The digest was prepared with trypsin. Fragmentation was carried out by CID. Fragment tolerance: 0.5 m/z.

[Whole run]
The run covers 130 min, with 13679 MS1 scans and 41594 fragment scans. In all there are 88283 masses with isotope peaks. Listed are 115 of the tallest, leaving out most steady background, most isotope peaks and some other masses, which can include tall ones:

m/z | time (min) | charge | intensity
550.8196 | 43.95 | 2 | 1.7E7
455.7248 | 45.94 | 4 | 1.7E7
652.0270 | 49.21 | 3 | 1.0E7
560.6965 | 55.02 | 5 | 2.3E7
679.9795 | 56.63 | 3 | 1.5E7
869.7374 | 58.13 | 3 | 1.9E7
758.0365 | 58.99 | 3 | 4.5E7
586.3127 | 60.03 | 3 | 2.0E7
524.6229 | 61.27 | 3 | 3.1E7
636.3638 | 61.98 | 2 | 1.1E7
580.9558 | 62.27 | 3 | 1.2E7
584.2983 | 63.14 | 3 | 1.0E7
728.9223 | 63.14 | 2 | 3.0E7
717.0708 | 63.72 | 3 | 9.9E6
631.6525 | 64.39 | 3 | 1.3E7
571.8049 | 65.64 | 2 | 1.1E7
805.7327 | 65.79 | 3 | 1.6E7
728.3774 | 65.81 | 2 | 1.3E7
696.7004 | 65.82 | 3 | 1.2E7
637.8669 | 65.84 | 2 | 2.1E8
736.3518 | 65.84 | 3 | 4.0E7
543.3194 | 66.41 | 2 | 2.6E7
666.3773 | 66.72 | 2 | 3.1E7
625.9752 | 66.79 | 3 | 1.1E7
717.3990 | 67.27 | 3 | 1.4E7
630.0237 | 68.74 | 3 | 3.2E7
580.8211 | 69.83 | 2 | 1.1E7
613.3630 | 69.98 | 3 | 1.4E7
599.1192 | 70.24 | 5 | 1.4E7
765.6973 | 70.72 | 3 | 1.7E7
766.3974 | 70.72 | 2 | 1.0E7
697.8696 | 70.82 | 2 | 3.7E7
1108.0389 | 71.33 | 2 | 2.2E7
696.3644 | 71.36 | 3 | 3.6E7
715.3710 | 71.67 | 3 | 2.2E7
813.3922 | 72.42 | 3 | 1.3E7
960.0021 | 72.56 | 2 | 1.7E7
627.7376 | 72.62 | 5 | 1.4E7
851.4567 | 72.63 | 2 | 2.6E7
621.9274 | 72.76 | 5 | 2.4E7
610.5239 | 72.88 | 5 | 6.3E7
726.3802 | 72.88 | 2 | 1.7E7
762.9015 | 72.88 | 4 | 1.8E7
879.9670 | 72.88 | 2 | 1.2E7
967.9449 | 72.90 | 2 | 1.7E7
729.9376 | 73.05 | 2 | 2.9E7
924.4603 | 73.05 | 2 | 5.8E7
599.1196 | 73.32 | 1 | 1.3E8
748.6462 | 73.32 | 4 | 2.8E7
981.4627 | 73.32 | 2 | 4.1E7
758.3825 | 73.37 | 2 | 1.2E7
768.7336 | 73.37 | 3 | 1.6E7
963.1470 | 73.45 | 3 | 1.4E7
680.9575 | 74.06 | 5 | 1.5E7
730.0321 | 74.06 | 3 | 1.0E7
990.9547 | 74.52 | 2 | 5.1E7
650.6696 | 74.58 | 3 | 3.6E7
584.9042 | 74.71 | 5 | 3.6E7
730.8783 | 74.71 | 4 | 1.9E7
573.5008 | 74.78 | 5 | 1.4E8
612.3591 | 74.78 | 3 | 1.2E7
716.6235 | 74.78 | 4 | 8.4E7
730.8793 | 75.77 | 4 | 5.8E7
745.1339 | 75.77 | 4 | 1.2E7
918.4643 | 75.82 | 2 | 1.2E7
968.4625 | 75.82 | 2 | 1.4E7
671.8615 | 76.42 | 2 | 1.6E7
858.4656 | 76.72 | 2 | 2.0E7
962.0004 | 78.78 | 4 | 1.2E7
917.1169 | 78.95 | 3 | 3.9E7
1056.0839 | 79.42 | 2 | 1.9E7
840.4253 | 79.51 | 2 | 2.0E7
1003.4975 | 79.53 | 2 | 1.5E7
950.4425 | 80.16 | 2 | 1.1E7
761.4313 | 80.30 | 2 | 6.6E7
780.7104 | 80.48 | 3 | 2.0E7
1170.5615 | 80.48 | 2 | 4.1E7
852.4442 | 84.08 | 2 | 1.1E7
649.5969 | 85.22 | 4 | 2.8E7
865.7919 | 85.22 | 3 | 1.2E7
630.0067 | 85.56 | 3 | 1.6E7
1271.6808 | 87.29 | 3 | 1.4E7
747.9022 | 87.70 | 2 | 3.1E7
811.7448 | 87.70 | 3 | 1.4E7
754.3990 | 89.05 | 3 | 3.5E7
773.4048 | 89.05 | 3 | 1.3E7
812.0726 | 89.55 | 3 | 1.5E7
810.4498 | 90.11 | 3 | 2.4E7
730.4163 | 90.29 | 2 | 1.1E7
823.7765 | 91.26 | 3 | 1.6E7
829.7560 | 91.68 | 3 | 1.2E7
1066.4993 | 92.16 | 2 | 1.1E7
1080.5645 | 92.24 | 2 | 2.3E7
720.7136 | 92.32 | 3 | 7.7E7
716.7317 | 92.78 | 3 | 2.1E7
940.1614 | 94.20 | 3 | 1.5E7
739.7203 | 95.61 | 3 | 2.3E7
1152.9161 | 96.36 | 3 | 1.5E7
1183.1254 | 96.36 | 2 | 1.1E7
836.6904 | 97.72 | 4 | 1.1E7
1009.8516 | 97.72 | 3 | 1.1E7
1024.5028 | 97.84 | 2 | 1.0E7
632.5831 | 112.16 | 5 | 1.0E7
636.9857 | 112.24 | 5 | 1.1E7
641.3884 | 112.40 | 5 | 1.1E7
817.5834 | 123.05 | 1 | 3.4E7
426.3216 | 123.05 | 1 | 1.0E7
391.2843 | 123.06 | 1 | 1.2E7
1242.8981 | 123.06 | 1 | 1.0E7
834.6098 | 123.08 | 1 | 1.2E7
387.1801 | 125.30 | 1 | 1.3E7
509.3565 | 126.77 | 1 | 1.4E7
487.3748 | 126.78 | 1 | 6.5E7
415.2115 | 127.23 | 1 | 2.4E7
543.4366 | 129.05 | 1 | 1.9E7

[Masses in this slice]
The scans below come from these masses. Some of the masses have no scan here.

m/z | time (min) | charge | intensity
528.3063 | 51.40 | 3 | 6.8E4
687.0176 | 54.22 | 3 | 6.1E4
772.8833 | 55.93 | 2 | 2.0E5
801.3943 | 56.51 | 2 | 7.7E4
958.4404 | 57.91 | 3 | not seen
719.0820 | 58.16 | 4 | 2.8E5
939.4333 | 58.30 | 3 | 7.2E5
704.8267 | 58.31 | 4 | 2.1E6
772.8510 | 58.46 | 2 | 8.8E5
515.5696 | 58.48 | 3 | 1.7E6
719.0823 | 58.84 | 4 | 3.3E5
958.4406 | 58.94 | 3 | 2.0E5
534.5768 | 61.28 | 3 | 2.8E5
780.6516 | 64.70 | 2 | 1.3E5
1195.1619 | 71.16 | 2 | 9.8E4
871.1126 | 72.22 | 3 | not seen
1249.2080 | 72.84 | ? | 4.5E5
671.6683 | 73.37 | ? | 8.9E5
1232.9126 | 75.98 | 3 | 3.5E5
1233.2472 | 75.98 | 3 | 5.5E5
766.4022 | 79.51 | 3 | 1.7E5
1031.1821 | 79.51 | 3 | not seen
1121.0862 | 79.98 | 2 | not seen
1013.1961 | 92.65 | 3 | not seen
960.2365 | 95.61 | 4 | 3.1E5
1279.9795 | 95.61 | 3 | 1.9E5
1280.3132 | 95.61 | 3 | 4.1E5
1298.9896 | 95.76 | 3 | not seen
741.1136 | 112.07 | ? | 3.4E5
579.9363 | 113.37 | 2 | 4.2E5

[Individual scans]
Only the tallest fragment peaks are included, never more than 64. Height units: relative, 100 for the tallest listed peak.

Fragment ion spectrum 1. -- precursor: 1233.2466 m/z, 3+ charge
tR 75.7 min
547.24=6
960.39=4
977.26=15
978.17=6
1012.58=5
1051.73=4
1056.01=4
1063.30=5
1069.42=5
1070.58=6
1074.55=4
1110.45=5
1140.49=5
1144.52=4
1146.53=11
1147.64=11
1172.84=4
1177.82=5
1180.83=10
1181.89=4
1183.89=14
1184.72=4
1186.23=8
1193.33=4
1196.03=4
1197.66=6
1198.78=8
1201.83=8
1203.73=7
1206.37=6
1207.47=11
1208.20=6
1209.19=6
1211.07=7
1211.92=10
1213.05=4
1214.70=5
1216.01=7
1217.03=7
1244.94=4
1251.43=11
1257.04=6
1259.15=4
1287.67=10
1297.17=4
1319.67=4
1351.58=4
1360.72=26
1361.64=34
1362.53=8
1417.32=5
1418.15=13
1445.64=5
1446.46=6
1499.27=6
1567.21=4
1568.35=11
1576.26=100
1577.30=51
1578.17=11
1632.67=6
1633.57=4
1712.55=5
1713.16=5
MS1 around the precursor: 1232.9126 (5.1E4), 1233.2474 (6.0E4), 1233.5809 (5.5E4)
Proposed sequence: C[Carbamidomethyl]LC[Carbamidomethyl]LPGYIPSDKPNYC[Carbamidomethyl]TPLNSALN[Deamidated]LDKESDLE
Probability correct: 55%
Other possibilities: C[Carbamidomethyl]LC[Carbamidomethyl]LPGYIPSDKPNYC[Carbamidomethyl]TPLN[Deamidated]SALNLDKESDLE (10%); C[Carbamidomethyl]LC[Carbamidomethyl]LPGYIPSDKPN[Deamidated]YC[Carbamidomethyl]TPLNSALNLDKESDLE (5%)
These differ only in where the modification sits.
Marked peaks (first sequence):
| m/z | ion |
|---|---|
| 547.24 | b4 |
| 977.26 | b8 |
| 978.17 | b8 isotope |
| 1074.55 | b9 |
| 1146.53 | b30+++ |
| 1211.92 | y21++ |
| 1418.15 | y25++ |
| 1499.27 | y26++ |
| 1576.26 | y28++ |

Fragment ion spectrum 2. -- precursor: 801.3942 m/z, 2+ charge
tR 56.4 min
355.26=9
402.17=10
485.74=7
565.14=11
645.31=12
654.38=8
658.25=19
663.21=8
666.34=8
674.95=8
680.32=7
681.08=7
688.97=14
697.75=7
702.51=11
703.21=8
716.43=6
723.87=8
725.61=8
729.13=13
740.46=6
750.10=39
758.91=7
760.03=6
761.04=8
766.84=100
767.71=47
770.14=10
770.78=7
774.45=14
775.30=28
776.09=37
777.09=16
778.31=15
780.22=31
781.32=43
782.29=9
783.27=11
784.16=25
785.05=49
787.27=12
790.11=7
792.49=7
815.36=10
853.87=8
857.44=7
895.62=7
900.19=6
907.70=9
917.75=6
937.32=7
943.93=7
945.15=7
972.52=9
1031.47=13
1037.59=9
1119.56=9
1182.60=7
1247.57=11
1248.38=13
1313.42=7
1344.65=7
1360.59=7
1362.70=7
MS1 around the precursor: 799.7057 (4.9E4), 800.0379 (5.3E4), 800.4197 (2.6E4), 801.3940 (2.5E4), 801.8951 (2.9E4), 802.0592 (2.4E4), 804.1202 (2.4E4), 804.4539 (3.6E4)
Proposed sequence: [Carbamidomethyl]-LAISESYDTYINR
Probability correct: 40%
Marked peaks:
| m/z | ion |
|---|---|
| 355.26 | b3 |
| 402.17 | y3 |
| 565.14 | y4 |
| 658.25 | b6 |
| 666.34 | y5 |
| 716.43 | y12++ |
| 781.32 | y6 |
| 782.29 | y6 isotope |
| 792.49 | prec-H2O++ |
| 1031.47 | y8 |
| 1182.60 | b10-H2O |
| 1247.57 | y10 |
| 1313.42 | b11 |
| 1360.59 | y11 |

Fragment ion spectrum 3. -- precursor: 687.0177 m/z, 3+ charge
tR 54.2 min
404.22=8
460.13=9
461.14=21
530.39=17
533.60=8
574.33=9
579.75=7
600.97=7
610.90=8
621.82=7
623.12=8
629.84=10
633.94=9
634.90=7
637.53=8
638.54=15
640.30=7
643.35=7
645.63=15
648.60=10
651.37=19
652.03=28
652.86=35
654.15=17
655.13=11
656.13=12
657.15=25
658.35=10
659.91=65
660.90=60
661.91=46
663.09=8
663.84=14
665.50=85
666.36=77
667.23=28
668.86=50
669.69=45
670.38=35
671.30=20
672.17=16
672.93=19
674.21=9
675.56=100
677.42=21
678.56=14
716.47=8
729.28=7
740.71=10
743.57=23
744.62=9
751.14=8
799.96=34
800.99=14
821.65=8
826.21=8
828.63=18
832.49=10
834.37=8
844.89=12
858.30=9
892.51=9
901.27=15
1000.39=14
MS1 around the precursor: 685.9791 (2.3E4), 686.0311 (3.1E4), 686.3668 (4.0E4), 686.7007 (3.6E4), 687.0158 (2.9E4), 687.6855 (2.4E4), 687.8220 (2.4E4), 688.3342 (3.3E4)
Proposed sequence: [Carbamidomethyl]-RPTEIC[Carbamidomethyl]ADPQFIIGGATR
Probability correct: 35%
Marked peaks:
| m/z | ion |
|---|---|
| 404.22 | y4 |
| 461.14 | y5 |
| 530.39 | y10++ |
| 574.33 | y6 |
| 743.57 | b12++ |
| 799.96 | b13++ |
| 828.63 | b14++ |
| 834.37 | y8 |
| 892.51 | b16++ |
| 1000.39 | b8 |

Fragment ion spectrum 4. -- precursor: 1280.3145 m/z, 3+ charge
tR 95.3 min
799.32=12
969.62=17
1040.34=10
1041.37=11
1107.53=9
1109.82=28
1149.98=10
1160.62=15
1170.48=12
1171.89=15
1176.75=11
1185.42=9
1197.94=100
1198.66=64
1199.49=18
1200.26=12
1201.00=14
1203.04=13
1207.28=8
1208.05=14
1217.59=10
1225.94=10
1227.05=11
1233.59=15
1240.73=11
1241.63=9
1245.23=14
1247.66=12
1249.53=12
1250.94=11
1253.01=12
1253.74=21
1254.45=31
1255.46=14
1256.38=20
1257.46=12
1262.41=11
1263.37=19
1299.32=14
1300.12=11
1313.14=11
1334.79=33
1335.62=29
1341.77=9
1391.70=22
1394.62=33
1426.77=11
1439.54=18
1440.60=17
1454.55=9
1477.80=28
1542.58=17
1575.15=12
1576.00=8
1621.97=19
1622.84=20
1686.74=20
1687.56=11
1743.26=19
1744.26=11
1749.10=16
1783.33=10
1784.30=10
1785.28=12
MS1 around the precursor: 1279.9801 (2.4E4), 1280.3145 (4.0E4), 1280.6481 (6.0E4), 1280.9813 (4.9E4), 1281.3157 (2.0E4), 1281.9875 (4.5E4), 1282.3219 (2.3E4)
Proposed sequence: APGQLEC[Carbamidomethyl]ETAIAALNSC[Carbamidomethyl]LRDLDQASLAAVSQQLAPR as its M+1 isotope
Probability correct: 75%
Other possibilities: APGQLEC[Carbamidomethyl]ETAIAALN[Deamidated]SC[Carbamidomethyl]LRDLDQASLAAVSQQLAPR (10%)
Deamidation and a 13C precursor both add about 1 Da.
Marked peaks (first sequence):
| m/z | ion |
|---|---|
| 799.32 | y7 |
| 969.62 | y9 |
| 1040.34 | b10-NH3 or y10 |
| 1149.98 | y21++ |
| 1170.48 | b11 |
| 1207.28 | y22++ |
| 1240.73 | y12 |
| 1299.32 | y24++ |
| 1334.79 | y25++ |
| 1621.97 | y30++ |
| 1743.26 | y32++ |

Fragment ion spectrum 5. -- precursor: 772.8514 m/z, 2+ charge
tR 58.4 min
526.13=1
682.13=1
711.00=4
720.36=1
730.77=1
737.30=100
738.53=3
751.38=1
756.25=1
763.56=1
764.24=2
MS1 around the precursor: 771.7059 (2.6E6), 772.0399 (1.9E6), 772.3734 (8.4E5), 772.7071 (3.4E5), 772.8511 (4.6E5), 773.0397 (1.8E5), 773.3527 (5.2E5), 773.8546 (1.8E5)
Proposed sequence: HGTDDGVVWMNWK
Probability correct: 90%
Marked peaks: none

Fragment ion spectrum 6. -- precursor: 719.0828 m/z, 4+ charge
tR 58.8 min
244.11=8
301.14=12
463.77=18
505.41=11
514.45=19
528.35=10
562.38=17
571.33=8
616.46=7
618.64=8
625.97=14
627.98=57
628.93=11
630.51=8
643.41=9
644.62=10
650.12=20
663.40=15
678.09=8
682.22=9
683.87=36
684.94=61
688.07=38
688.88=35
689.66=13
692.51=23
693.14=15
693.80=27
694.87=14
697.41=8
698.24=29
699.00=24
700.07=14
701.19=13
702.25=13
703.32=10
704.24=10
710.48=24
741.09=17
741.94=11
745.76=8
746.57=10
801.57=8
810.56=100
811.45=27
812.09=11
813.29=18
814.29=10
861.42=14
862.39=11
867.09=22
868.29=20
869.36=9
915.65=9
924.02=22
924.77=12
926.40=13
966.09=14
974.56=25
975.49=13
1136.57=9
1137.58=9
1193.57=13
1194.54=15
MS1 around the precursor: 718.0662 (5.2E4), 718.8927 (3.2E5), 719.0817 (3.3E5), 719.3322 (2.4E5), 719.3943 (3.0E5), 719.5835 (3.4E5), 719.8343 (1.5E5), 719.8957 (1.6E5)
Proposed sequence: [Carbamidomethyl]-THSDSDILTNIEDPSSHVPEFSSSSK
Probability correct: 25%
Other possibilities: TH[Carbamidomethyl]SDSDILTNIEDPSSHVPEFSSSSK (25%); THSDSD[Carbamidomethyl]ILTNIEDPSSHVPEFSSSSK (15%); THSD[Carbamidomethyl]SDILTNIEDPSSHVPEFSSSSK (10%)
These differ only in where the modification sits.
Marked peaks (first sequence):
| m/z | ion |
|---|---|
| 463.77 | b8++ |
| 514.45 | b9++ |
| 571.33 | b10++ |
| 616.46 | y17+++ |
| 627.98 | b11++ |
| 650.12 | y18+++ |
| 688.07 | y19+++ or y13++ |
| 692.51 | b12++ |
| 745.76 | y14++ |
| 810.56 | y15++ |
| 813.29 | b7 |
| 814.29 | b7 isotope |
| 867.09 | y16++ |
| 924.02 | y17++ |
| 926.40 | b8 |
| 974.56 | y18++ |

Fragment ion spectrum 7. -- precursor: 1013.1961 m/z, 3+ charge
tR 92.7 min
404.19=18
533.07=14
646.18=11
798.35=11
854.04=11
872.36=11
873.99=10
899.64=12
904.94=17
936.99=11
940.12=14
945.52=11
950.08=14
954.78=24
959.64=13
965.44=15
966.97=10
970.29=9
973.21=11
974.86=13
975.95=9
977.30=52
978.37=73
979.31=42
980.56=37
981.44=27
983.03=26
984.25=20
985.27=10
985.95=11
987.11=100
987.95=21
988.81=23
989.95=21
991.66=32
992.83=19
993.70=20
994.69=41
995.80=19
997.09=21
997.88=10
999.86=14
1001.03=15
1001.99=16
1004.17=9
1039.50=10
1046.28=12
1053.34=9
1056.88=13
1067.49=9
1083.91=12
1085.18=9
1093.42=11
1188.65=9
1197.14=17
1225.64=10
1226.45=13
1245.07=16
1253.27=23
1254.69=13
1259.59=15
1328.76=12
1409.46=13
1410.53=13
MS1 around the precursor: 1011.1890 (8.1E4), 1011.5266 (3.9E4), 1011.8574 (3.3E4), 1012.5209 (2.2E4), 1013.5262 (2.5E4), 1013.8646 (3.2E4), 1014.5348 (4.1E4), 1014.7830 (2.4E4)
Proposed sequence: [Carbamidomethyl]-VILQAANSDIQQAWVQDINQVLETQR
Probability correct: 35%
Other possibilities: DTVVKTMLVEAEGIEKEATQSFLIC[Carbamidomethyl]PK as its M+1 isotope (5%)
The evidence is split between these peptides.
Marked peaks (first sequence):
| m/z | ion |
|---|---|
| 404.19 | y3 |
| 533.07 | y4 |
| 646.18 | y5 |
| 798.35 | b14++ |
| 978.37 | y16++ |
| 1253.27 | b22++ |

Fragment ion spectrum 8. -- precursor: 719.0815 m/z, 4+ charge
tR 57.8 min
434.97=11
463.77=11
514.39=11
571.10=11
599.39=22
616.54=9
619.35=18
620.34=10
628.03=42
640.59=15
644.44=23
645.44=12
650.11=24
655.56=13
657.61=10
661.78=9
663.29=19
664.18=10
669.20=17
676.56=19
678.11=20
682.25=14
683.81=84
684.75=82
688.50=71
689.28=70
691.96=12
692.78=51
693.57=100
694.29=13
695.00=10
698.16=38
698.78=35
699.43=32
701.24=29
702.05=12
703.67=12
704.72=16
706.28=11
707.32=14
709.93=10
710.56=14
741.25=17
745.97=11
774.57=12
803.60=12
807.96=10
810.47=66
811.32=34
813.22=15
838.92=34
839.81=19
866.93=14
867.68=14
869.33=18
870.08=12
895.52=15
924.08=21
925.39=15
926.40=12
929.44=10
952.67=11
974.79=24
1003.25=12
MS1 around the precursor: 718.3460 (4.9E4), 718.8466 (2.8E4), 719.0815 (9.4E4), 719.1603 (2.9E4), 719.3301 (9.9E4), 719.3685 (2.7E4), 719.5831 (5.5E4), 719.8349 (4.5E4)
Proposed sequence: TH[Carbamidomethyl]SDSDILTNIEDPSSHVPEFSSSSK
Probability correct: 15%
Other possibilities: [Carbamidomethyl]-THSDSDILTNIEDPSSHVPEFSSSSK (10%); THSDSD[Carbamidomethyl]ILTNIEDPSSHVPEFSSSSK (5%); THSD[Carbamidomethyl]SDILTNIEDPSSHVPEFSSSSK (5%)
These differ only in where the modification sits.
Marked peaks (first sequence):
| m/z | ion |
|---|---|
| 463.77 | b8++ |
| 514.39 | b9++ |
| 628.03 | b11++ |
| 688.50 | y13++ |
| 692.78 | b12++ |
| 745.97 | y14++ |
| 810.47 | y15++ |
| 813.22 | b7 |
| 866.93 | y16++ |
| 924.08 | y17++ |
| 974.79 | y18++ |

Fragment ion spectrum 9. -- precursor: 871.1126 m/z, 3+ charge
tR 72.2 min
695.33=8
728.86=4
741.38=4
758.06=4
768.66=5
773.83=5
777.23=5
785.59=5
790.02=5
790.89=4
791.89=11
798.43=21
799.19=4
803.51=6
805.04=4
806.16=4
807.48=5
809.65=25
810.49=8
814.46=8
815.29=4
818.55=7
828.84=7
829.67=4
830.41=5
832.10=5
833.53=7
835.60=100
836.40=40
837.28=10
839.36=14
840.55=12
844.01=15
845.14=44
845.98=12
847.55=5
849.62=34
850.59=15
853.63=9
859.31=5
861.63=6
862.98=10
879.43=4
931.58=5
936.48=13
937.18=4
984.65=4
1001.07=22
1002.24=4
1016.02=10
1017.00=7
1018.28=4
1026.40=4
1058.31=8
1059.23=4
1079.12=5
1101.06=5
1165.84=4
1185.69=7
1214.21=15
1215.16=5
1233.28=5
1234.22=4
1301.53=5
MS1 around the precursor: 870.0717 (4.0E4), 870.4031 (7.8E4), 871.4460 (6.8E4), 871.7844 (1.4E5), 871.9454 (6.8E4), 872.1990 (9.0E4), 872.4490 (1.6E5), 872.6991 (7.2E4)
Proposed sequence: no reliable match

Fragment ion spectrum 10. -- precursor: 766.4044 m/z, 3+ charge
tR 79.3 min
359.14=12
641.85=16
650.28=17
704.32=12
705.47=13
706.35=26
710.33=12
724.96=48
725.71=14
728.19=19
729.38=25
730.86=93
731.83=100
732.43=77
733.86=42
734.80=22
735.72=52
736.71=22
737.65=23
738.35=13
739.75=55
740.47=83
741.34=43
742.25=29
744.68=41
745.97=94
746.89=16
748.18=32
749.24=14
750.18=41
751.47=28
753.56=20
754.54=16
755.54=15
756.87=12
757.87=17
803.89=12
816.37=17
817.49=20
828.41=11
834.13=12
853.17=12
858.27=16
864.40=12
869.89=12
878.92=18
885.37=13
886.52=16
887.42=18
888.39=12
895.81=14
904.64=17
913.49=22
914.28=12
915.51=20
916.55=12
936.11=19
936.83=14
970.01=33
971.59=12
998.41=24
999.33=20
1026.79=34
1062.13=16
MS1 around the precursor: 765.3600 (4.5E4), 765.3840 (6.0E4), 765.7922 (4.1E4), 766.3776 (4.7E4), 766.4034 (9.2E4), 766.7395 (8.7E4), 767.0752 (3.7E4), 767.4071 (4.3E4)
Proposed sequence: [Carbamidomethyl]-TALINADELPTDVASGEALLAR
Probability correct: 35%
Marked peaks:
| m/z | ion |
|---|---|
| 359.14 | y3 |
| 650.28 | y13++ |
| 729.38 | y7 |
| 732.43 | b14-H2O++ |
| 738.35 | b7-H2O |
| 816.37 | y8 |
| 864.40 | y17++ |
| 885.37 | b8 |
| 887.42 | y9 |
| 888.39 | y9 isotope |
| 913.49 | b18++ |
| 970.01 | b19++ |
| 998.41 | b9 |
| 1026.79 | b20++ |
| 1062.13 | b21++ |

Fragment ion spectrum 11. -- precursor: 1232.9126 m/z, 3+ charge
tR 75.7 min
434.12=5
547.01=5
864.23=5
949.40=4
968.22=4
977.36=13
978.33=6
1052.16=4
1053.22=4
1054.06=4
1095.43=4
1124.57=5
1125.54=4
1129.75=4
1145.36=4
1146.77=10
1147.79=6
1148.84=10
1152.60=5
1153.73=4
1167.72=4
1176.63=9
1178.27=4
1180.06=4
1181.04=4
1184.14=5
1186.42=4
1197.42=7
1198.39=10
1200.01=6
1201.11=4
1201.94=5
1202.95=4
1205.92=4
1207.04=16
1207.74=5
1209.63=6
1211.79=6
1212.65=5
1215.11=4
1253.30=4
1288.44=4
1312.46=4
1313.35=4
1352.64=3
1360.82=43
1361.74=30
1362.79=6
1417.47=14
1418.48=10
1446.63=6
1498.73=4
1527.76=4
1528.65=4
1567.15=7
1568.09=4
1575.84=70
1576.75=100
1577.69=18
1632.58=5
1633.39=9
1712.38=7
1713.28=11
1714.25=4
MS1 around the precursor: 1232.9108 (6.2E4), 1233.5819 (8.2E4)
Proposed sequence: C[Carbamidomethyl]LC[Carbamidomethyl]LPGYIPSDKPNYC[Carbamidomethyl]TPLNSALNLDKESDLE
Probability correct: 90%
Marked peaks:
| m/z | ion |
|---|---|
| 434.12 | b3 |
| 864.23 | b7 |
| 977.36 | b8 |
| 978.33 | b8 isotope |
| 1360.82 | y24++ |
| 1417.47 | y25++ |
| 1498.73 | y26++ |
| 1575.84 | y28++ |
| 1632.58 | y29++ |
| 1712.38 | y30++ |

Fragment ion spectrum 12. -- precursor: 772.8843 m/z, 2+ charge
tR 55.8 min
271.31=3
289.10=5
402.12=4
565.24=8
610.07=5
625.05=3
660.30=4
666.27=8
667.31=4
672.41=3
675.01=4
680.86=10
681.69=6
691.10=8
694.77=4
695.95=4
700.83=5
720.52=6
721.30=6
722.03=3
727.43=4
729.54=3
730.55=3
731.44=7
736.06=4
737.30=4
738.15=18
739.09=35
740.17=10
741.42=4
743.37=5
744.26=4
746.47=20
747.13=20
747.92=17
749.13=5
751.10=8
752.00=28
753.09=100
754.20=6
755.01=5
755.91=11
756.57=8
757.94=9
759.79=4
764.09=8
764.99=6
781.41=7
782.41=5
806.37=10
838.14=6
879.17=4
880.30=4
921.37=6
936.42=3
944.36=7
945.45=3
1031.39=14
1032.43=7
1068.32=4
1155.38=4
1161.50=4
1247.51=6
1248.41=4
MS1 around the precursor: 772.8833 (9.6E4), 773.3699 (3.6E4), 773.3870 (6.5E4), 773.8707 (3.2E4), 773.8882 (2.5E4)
Proposed sequence: LAISESYDTYINR
Probability correct: 90%
Marked peaks:
| m/z | ion |
|---|---|
| 289.10 | y2 |
| 402.12 | y3 |
| 565.24 | y4 |
| 666.27 | y5 |
| 680.86 | y11++ |
| 764.09 | prec-H2O++ |
| 781.41 | y6 |
| 782.41 | y6 isotope |
| 944.36 | y7 |
| 945.45 | y7 isotope |
| 1031.39 | y8 |
| 1032.43 | y8 isotope |
| 1247.51 | y10 |
| 1248.41 | y10 isotope |

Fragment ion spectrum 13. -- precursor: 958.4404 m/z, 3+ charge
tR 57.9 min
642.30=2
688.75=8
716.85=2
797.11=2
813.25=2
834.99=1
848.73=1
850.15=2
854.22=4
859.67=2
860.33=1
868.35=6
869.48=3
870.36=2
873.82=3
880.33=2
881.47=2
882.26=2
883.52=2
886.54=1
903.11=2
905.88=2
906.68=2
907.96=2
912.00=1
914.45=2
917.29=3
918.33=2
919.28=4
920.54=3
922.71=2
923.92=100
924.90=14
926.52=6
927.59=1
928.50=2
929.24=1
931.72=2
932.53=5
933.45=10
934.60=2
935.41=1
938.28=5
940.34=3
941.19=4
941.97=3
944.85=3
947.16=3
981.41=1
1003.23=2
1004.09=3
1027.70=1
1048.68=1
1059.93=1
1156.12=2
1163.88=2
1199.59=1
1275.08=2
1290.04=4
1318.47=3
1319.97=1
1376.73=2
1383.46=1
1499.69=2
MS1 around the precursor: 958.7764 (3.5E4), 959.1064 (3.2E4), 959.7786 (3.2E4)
Proposed sequence: [Carbamidomethyl]-THSDSDILTNIEDPSSHVPEFSSSSK
Probability correct: 25%
Other possibilities: TH[Carbamidomethyl]SDSDILTNIEDPSSHVPEFSSSSK (5%)
These differ only in where the modification sits.
Marked peaks (first sequence):
| m/z | ion |
|---|---|
| 868.35 | y8 |
| 869.48 | y8 isotope |
| 923.92 | y17++ |
| 926.52 | b8 |
| 927.59 | b8 isotope |

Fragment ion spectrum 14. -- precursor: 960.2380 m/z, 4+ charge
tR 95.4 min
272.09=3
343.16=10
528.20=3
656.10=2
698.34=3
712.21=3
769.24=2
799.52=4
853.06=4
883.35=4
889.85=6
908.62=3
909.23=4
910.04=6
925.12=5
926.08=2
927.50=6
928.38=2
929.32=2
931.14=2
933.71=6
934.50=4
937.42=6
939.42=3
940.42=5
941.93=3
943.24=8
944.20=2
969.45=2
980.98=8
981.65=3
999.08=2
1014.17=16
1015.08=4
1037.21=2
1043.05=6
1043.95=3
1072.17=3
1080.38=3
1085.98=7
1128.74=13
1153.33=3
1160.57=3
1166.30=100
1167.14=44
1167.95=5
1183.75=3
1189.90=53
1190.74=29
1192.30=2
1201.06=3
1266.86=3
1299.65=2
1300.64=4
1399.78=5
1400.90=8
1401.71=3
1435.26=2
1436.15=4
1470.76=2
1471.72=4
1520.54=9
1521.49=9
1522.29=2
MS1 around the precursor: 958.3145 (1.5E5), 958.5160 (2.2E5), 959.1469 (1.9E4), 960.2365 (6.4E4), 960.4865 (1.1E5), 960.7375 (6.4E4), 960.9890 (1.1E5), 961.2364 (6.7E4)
Proposed sequence: APGQLEC[Carbamidomethyl]ETAIAALNSC[Carbamidomethyl]LRDLDQASLAAVSQQLAPR
Probability correct: 90%
Marked peaks:
| m/z | ion |
|---|---|
| 272.09 | y2 |
| 343.16 | y3 |
| 799.52 | y7 |
| 1085.98 | b20++ |
| 1399.78 | b26++ |
| 1435.26 | b27++ |
| 1470.76 | b28++ |
| 1520.54 | b29++ |

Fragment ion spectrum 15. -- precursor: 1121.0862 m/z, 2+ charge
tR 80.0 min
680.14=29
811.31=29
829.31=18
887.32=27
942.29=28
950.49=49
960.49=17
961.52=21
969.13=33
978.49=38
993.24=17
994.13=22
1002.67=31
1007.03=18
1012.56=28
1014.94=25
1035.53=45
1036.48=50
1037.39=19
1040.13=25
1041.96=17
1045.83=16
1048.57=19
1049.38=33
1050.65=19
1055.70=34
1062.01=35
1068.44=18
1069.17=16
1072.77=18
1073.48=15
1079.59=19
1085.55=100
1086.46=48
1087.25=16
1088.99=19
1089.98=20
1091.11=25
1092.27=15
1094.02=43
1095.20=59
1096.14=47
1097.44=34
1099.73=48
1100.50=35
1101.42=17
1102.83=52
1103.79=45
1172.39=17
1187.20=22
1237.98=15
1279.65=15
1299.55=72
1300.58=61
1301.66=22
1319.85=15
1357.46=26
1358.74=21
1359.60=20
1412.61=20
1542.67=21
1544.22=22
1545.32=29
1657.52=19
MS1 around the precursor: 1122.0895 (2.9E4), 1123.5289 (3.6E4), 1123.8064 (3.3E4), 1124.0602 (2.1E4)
Proposed sequence: TALIN[Deamidated]ADELPTDVASGEALLAR
Probability correct: 35%
Other possibilities: LVEENLLFHGEASEQLRTR (10%)
The evidence is split between these peptides.
Marked peaks (first sequence):
| m/z | ion |
|---|---|
| 811.31 | b8-H2O |
| 829.31 | b8 |
| 887.32 | y9 |
| 942.29 | b9 |
| 978.49 | y19++ |
| 1035.53 | y20++ |
| 1299.55 | y13 |
| 1300.58 | y13 isotope |
| 1412.61 | y14 |

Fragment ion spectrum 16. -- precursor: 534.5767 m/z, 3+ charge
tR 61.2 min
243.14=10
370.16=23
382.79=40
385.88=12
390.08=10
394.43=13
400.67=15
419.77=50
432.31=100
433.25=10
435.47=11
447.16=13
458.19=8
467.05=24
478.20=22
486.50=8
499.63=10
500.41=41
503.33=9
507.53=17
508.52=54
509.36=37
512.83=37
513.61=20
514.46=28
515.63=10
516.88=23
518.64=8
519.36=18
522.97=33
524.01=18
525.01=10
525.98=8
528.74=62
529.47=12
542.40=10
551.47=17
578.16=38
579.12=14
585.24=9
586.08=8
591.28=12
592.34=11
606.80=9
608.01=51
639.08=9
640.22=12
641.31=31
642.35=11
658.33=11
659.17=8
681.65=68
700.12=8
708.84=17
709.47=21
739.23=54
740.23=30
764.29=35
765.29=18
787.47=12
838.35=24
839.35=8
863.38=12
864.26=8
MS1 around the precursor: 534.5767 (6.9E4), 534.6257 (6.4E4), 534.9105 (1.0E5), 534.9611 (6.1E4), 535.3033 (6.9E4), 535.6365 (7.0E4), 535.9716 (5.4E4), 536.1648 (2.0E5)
Proposed sequence: [Carbamidomethyl]-HGTDDGVVWMNWK
Probability correct: 25%
Other possibilities: H[Carbamidomethyl]GTDDGVVWMNWK (5%)
These differ only in where the modification sits.
Marked peaks (first sequence):
| m/z | ion |
|---|---|
| 370.16 | b7++ |
| 382.79 | y5++ |
| 419.77 | b8++ |
| 432.31 | y6++ |
| 447.16 | y3 |
| 512.83 | b9++ |
| 528.74 | prec-H2O+++ |
| 578.16 | y4 or b10++ |
| 640.22 | b6 |
| 739.23 | b7 |
| 740.23 | b7 isotope |
| 764.29 | y5 |
| 765.29 | y5 isotope |
| 838.35 | b8 |
| 839.35 | b8 isotope |
| 863.38 | y6 |
| 864.26 | y6 isotope |

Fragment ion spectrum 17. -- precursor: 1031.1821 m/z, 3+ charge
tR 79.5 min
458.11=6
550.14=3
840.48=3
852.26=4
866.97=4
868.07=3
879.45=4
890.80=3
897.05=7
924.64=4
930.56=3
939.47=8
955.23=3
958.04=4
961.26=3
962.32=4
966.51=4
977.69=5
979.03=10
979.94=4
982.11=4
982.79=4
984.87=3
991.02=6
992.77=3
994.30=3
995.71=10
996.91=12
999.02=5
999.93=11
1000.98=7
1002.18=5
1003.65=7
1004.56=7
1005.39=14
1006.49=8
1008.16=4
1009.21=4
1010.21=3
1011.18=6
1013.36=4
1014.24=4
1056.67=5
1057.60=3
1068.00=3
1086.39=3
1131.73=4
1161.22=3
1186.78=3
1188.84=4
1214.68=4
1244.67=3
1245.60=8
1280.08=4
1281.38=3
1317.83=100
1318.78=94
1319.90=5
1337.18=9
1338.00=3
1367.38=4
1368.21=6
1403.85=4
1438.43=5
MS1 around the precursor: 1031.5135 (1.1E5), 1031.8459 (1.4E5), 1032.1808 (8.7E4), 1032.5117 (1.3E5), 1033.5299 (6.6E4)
Proposed sequence: SEAAVPPWVESHDEETIQQQILALSADK
Probability correct: 90%
Marked peaks:
| m/z | ion |
|---|---|
| 458.11 | b5 |
| 939.47 | b17++ |
| 1003.65 | b18++ |
| 1005.39 | y18-NH3++ |
| 1131.73 | b20++ |
| 1214.68 | y11 |
| 1244.67 | b22++ |
| 1280.08 | b23++ |
| 1317.83 | y23++ |
| 1367.38 | y24++ |
| 1438.43 | y26++ |

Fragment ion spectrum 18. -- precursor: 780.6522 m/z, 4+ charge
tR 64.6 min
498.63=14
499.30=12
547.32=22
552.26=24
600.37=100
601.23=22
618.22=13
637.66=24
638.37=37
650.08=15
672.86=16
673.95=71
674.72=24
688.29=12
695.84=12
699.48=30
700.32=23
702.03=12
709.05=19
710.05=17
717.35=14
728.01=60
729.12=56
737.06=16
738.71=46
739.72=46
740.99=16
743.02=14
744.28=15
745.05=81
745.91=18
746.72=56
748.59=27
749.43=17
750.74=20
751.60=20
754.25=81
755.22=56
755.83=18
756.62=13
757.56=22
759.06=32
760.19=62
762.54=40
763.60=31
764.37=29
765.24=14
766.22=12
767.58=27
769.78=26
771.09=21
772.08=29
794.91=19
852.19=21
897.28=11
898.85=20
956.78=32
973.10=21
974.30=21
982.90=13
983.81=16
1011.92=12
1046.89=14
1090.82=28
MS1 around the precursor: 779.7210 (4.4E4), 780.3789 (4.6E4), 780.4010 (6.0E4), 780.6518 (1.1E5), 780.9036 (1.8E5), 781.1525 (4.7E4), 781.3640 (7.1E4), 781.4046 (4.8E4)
Proposed sequence: SRIVENLQSFNEITAMTGDGVNDAPALKK as its M+1 isotope
Probability correct: 45%
Marked peaks:
| m/z | ion |
|---|---|
| 699.48 | b6 |
| 709.05 | y14++ |
| 794.91 | y16++ |
| 852.19 | b15++ |
| 973.10 | y19++ |

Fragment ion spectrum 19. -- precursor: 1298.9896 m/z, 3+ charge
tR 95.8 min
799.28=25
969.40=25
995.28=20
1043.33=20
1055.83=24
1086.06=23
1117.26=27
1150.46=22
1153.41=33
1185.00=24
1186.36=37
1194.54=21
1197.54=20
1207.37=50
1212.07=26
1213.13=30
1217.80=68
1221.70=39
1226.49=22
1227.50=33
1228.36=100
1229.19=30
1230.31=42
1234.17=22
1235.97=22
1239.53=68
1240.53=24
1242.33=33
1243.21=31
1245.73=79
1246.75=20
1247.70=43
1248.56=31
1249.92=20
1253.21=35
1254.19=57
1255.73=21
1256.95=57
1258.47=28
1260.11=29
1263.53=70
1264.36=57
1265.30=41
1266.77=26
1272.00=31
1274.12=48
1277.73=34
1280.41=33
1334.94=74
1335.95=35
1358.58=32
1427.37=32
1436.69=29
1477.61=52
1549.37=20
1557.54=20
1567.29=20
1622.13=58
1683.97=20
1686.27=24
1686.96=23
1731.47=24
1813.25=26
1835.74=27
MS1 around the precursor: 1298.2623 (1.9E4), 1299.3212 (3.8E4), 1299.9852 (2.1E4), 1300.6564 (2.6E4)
Proposed sequence: [Carbamidomethyl]-APGQLEC[Carbamidomethyl]ETAIAALNSC[Carbamidomethyl]LRDLDQASLAAVSQQLAPR
Probability correct: 40%
Marked peaks:
| m/z | ion |
|---|---|
| 969.40 | y9 |
| 1043.33 | b9 |
| 1150.46 | y21++ |
| 1153.41 | y11 |
| 1207.37 | y22++ |
| 1227.50 | b11 |
| 1263.53 | y23++ |
| 1334.94 | y25++ |
| 1477.61 | y28++ |
| 1622.13 | y30++ |
| 1683.97 | b16 |
| 1686.27 | y31++ |
| 1835.74 | y34++ |

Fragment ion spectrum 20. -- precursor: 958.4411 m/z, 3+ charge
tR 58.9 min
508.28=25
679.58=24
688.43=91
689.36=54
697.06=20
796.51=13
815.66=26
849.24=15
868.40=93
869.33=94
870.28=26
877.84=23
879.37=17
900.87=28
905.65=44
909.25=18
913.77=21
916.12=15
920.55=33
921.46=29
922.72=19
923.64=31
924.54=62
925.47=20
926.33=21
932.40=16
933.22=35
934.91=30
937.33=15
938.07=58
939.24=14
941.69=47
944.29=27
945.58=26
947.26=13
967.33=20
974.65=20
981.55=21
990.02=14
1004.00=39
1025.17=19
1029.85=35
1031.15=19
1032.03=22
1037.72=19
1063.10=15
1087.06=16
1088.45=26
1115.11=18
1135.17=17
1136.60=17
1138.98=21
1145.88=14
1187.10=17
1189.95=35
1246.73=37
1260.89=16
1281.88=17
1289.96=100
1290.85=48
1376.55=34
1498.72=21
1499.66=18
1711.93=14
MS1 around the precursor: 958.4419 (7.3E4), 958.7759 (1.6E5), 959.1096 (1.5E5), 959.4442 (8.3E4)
Proposed sequence: [Carbamidomethyl]-THSDSDILTNIEDPSSHVPEFSSSSK
Probability correct: 20%
Other possibilities: TH[Carbamidomethyl]SDSDILTNIEDPSSHVPEFSSSSK (15%)
These differ only in where the modification sits.
Marked peaks (first sequence):
| m/z | ion |
|---|---|
| 688.43 | y13++ |
| 868.40 | y8 |
| 923.64 | y17++ |
| 926.33 | b8 |
| 967.33 | y9 |
| 974.65 | y18++ |
| 1031.15 | y19++ |
| 1189.95 | b21++ |
| 1289.96 | y24++ |
| 1498.72 | b13 |
| 1499.66 | b13 isotope |

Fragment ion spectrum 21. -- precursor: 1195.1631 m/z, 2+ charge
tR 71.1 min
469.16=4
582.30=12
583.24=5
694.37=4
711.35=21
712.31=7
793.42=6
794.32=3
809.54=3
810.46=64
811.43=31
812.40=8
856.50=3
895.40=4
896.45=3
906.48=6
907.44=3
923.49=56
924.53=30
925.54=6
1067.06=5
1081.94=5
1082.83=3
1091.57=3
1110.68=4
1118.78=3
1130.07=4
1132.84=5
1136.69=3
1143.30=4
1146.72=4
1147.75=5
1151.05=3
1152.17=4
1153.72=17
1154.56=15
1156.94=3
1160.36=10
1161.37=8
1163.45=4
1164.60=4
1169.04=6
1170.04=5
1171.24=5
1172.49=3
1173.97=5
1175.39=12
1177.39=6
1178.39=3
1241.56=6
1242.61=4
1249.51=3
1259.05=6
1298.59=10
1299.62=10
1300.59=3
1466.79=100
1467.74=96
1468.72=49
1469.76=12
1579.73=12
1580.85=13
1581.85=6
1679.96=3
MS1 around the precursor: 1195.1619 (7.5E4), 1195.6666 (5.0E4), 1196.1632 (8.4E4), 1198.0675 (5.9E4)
Proposed sequence: [Carbamidomethyl]-LIANLEVIPAGPQC[Carbamidomethyl]PTVEVIAK
Probability correct: 40%
Marked peaks:
| m/z | ion |
|---|---|
| 469.16 | b4 |
| 582.30 | b5 |
| 583.24 | b5 isotope |
| 694.37 | b6-NH3 |
| 711.35 | b6 |
| 712.31 | b6 isotope |
| 793.42 | b7-NH3 |
| 794.32 | b7-NH3 isotope |
| 810.46 | b7 |
| 811.43 | b7 isotope |
| 856.50 | y8 |
| 906.48 | b8-NH3 |
| 907.44 | b8-NH3 isotope |
| 923.49 | b8 |
| 924.53 | b8 isotope |
| 1091.57 | b10 |
| 1241.56 | y11 |
| 1242.61 | y11 isotope |
| 1298.59 | y12 |
| 1299.62 | y12 isotope |
| 1466.79 | y14 |
| 1467.74 | y14 isotope |
| 1579.73 | y15 |
| 1580.85 | y15 isotope |

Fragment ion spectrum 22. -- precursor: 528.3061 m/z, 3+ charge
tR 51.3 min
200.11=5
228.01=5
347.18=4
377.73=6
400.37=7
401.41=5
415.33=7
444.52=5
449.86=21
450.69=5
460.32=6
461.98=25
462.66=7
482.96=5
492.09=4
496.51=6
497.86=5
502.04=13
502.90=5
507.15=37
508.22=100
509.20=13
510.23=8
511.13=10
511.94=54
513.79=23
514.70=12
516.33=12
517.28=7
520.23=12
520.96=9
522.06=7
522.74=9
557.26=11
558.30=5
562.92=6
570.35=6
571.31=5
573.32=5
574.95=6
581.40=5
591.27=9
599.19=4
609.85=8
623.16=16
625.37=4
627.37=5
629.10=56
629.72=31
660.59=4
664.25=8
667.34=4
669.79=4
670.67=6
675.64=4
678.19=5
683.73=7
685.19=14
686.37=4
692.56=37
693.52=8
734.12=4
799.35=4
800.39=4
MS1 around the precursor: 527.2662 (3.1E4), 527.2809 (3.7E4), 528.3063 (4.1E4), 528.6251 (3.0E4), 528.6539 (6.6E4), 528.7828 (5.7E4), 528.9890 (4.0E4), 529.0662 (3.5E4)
Proposed sequence: [Carbamidomethyl]-KELEEIVQPIISK
Probability correct: 25%
Other possibilities: KELEE[Carbamidomethyl]IVQPIISK (10%)
These differ only in where the modification sits.
Marked peaks (first sequence):
| m/z | ion |
|---|---|
| 347.18 | y3 |
| 460.32 | y4 |
| 513.79 | y9++ or b8++ |
| 557.26 | y5 or b4 |
| 685.19 | y6 |
| 799.35 | b6 |

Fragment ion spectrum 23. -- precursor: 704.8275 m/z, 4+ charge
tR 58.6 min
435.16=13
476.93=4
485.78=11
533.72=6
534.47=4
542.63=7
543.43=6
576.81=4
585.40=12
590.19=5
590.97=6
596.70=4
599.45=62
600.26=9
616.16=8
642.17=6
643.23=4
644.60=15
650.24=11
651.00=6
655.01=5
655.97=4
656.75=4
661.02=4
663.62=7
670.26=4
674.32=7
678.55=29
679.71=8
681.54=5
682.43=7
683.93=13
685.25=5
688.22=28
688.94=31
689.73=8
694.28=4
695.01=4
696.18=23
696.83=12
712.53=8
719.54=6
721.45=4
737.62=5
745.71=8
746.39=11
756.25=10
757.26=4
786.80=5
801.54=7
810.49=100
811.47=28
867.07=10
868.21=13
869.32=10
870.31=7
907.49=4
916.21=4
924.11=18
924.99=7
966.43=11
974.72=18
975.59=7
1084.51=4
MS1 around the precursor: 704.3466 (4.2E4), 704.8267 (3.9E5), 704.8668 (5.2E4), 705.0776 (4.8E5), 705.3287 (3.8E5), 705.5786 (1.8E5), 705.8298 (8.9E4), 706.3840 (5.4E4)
Proposed sequence: THSDSDILTNIEDPSSHVPEFSSSSK
Probability correct: 99%
Marked peaks:
| m/z | ion |
|---|---|
| 435.16 | b8++ or y8++ |
| 485.78 | b9++ |
| 599.45 | b11++ |
| 642.17 | y6 |
| 650.24 | y18+++ or b18+++ |
| 688.22 | y13++ |
| 712.53 | b13-H2O++ |
| 721.45 | b13++ |
| 756.25 | b7 |
| 757.26 | b7 isotope |
| 810.49 | y15++ |
| 867.07 | y16++ |
| 868.21 | y8 |
| 924.11 | y17++ |
| 974.72 | y18++ or b18++ |
| 1084.51 | b10 |

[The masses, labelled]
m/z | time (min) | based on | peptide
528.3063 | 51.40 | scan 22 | [Carbamidomethyl]-KELEEIVQPIISK (only a guess)
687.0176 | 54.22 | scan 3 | [Carbamidomethyl]-RPTEIC[Carbamidomethyl]ADPQFIIGGATR (only a guess)
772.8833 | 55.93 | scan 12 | LAISESYDTYINR
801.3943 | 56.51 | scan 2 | [Carbamidomethyl]-LAISESYDTYINR (only a guess)
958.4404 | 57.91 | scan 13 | [Carbamidomethyl]-THSDSDILTNIEDPSSHVPEFSSSSK (only a guess)
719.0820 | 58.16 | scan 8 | TH[Carbamidomethyl]SDSDILTNIEDPSSHVPEFSSSSK (only a guess)
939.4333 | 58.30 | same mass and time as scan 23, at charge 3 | THSDSDILTNIEDPSSHVPEFSSSSK
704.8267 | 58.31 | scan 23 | THSDSDILTNIEDPSSHVPEFSSSSK
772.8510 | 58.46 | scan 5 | HGTDDGVVWMNWK
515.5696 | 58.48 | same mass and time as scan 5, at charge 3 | HGTDDGVVWMNWK
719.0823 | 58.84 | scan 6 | [Carbamidomethyl]-THSDSDILTNIEDPSSHVPEFSSSSK (only a guess)
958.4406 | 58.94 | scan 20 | [Carbamidomethyl]-THSDSDILTNIEDPSSHVPEFSSSSK (only a guess)
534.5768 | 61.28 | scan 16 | [Carbamidomethyl]-HGTDDGVVWMNWK (only a guess)
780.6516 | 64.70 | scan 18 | SRIVENLQSFNEITAMTGDGVNDAPALKK as its M+1 isotope (only a guess)
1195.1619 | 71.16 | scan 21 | [Carbamidomethyl]-LIANLEVIPAGPQC[Carbamidomethyl]PTVEVIAK (only a guess)
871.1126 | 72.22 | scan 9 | not assigned
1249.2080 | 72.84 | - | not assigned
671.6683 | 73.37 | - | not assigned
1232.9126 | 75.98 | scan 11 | C[Carbamidomethyl]LC[Carbamidomethyl]LPGYIPSDKPNYC[Carbamidomethyl]TPLNSALNLDKESDLE
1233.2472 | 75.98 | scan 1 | C[Carbamidomethyl]LC[Carbamidomethyl]LPGYIPSDKPNYC[Carbamidomethyl]TPLNSALN[Deamidated]LDKESDLE (uncertain)
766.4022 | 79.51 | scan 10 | [Carbamidomethyl]-TALINADELPTDVASGEALLAR (only a guess)
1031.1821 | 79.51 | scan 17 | SEAAVPPWVESHDEETIQQQILALSADK
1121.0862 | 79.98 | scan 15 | TALIN[Deamidated]ADELPTDVASGEALLAR (only a guess)
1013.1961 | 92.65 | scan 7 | [Carbamidomethyl]-VILQAANSDIQQAWVQDINQVLETQR (only a guess)
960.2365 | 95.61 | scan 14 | APGQLEC[Carbamidomethyl]ETAIAALNSC[Carbamidomethyl]LRDLDQASLAAVSQQLAPR
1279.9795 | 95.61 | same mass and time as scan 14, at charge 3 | APGQLEC[Carbamidomethyl]ETAIAALNSC[Carbamidomethyl]LRDLDQASLAAVSQQLAPR
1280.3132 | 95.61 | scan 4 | APGQLEC[Carbamidomethyl]ETAIAALNSC[Carbamidomethyl]LRDLDQASLAAVSQQLAPR as its M+1 isotope (uncertain)
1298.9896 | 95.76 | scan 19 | [Carbamidomethyl]-APGQLEC[Carbamidomethyl]ETAIAALNSC[Carbamidomethyl]LRDLDQASLAAVSQQLAPR (only a guess)
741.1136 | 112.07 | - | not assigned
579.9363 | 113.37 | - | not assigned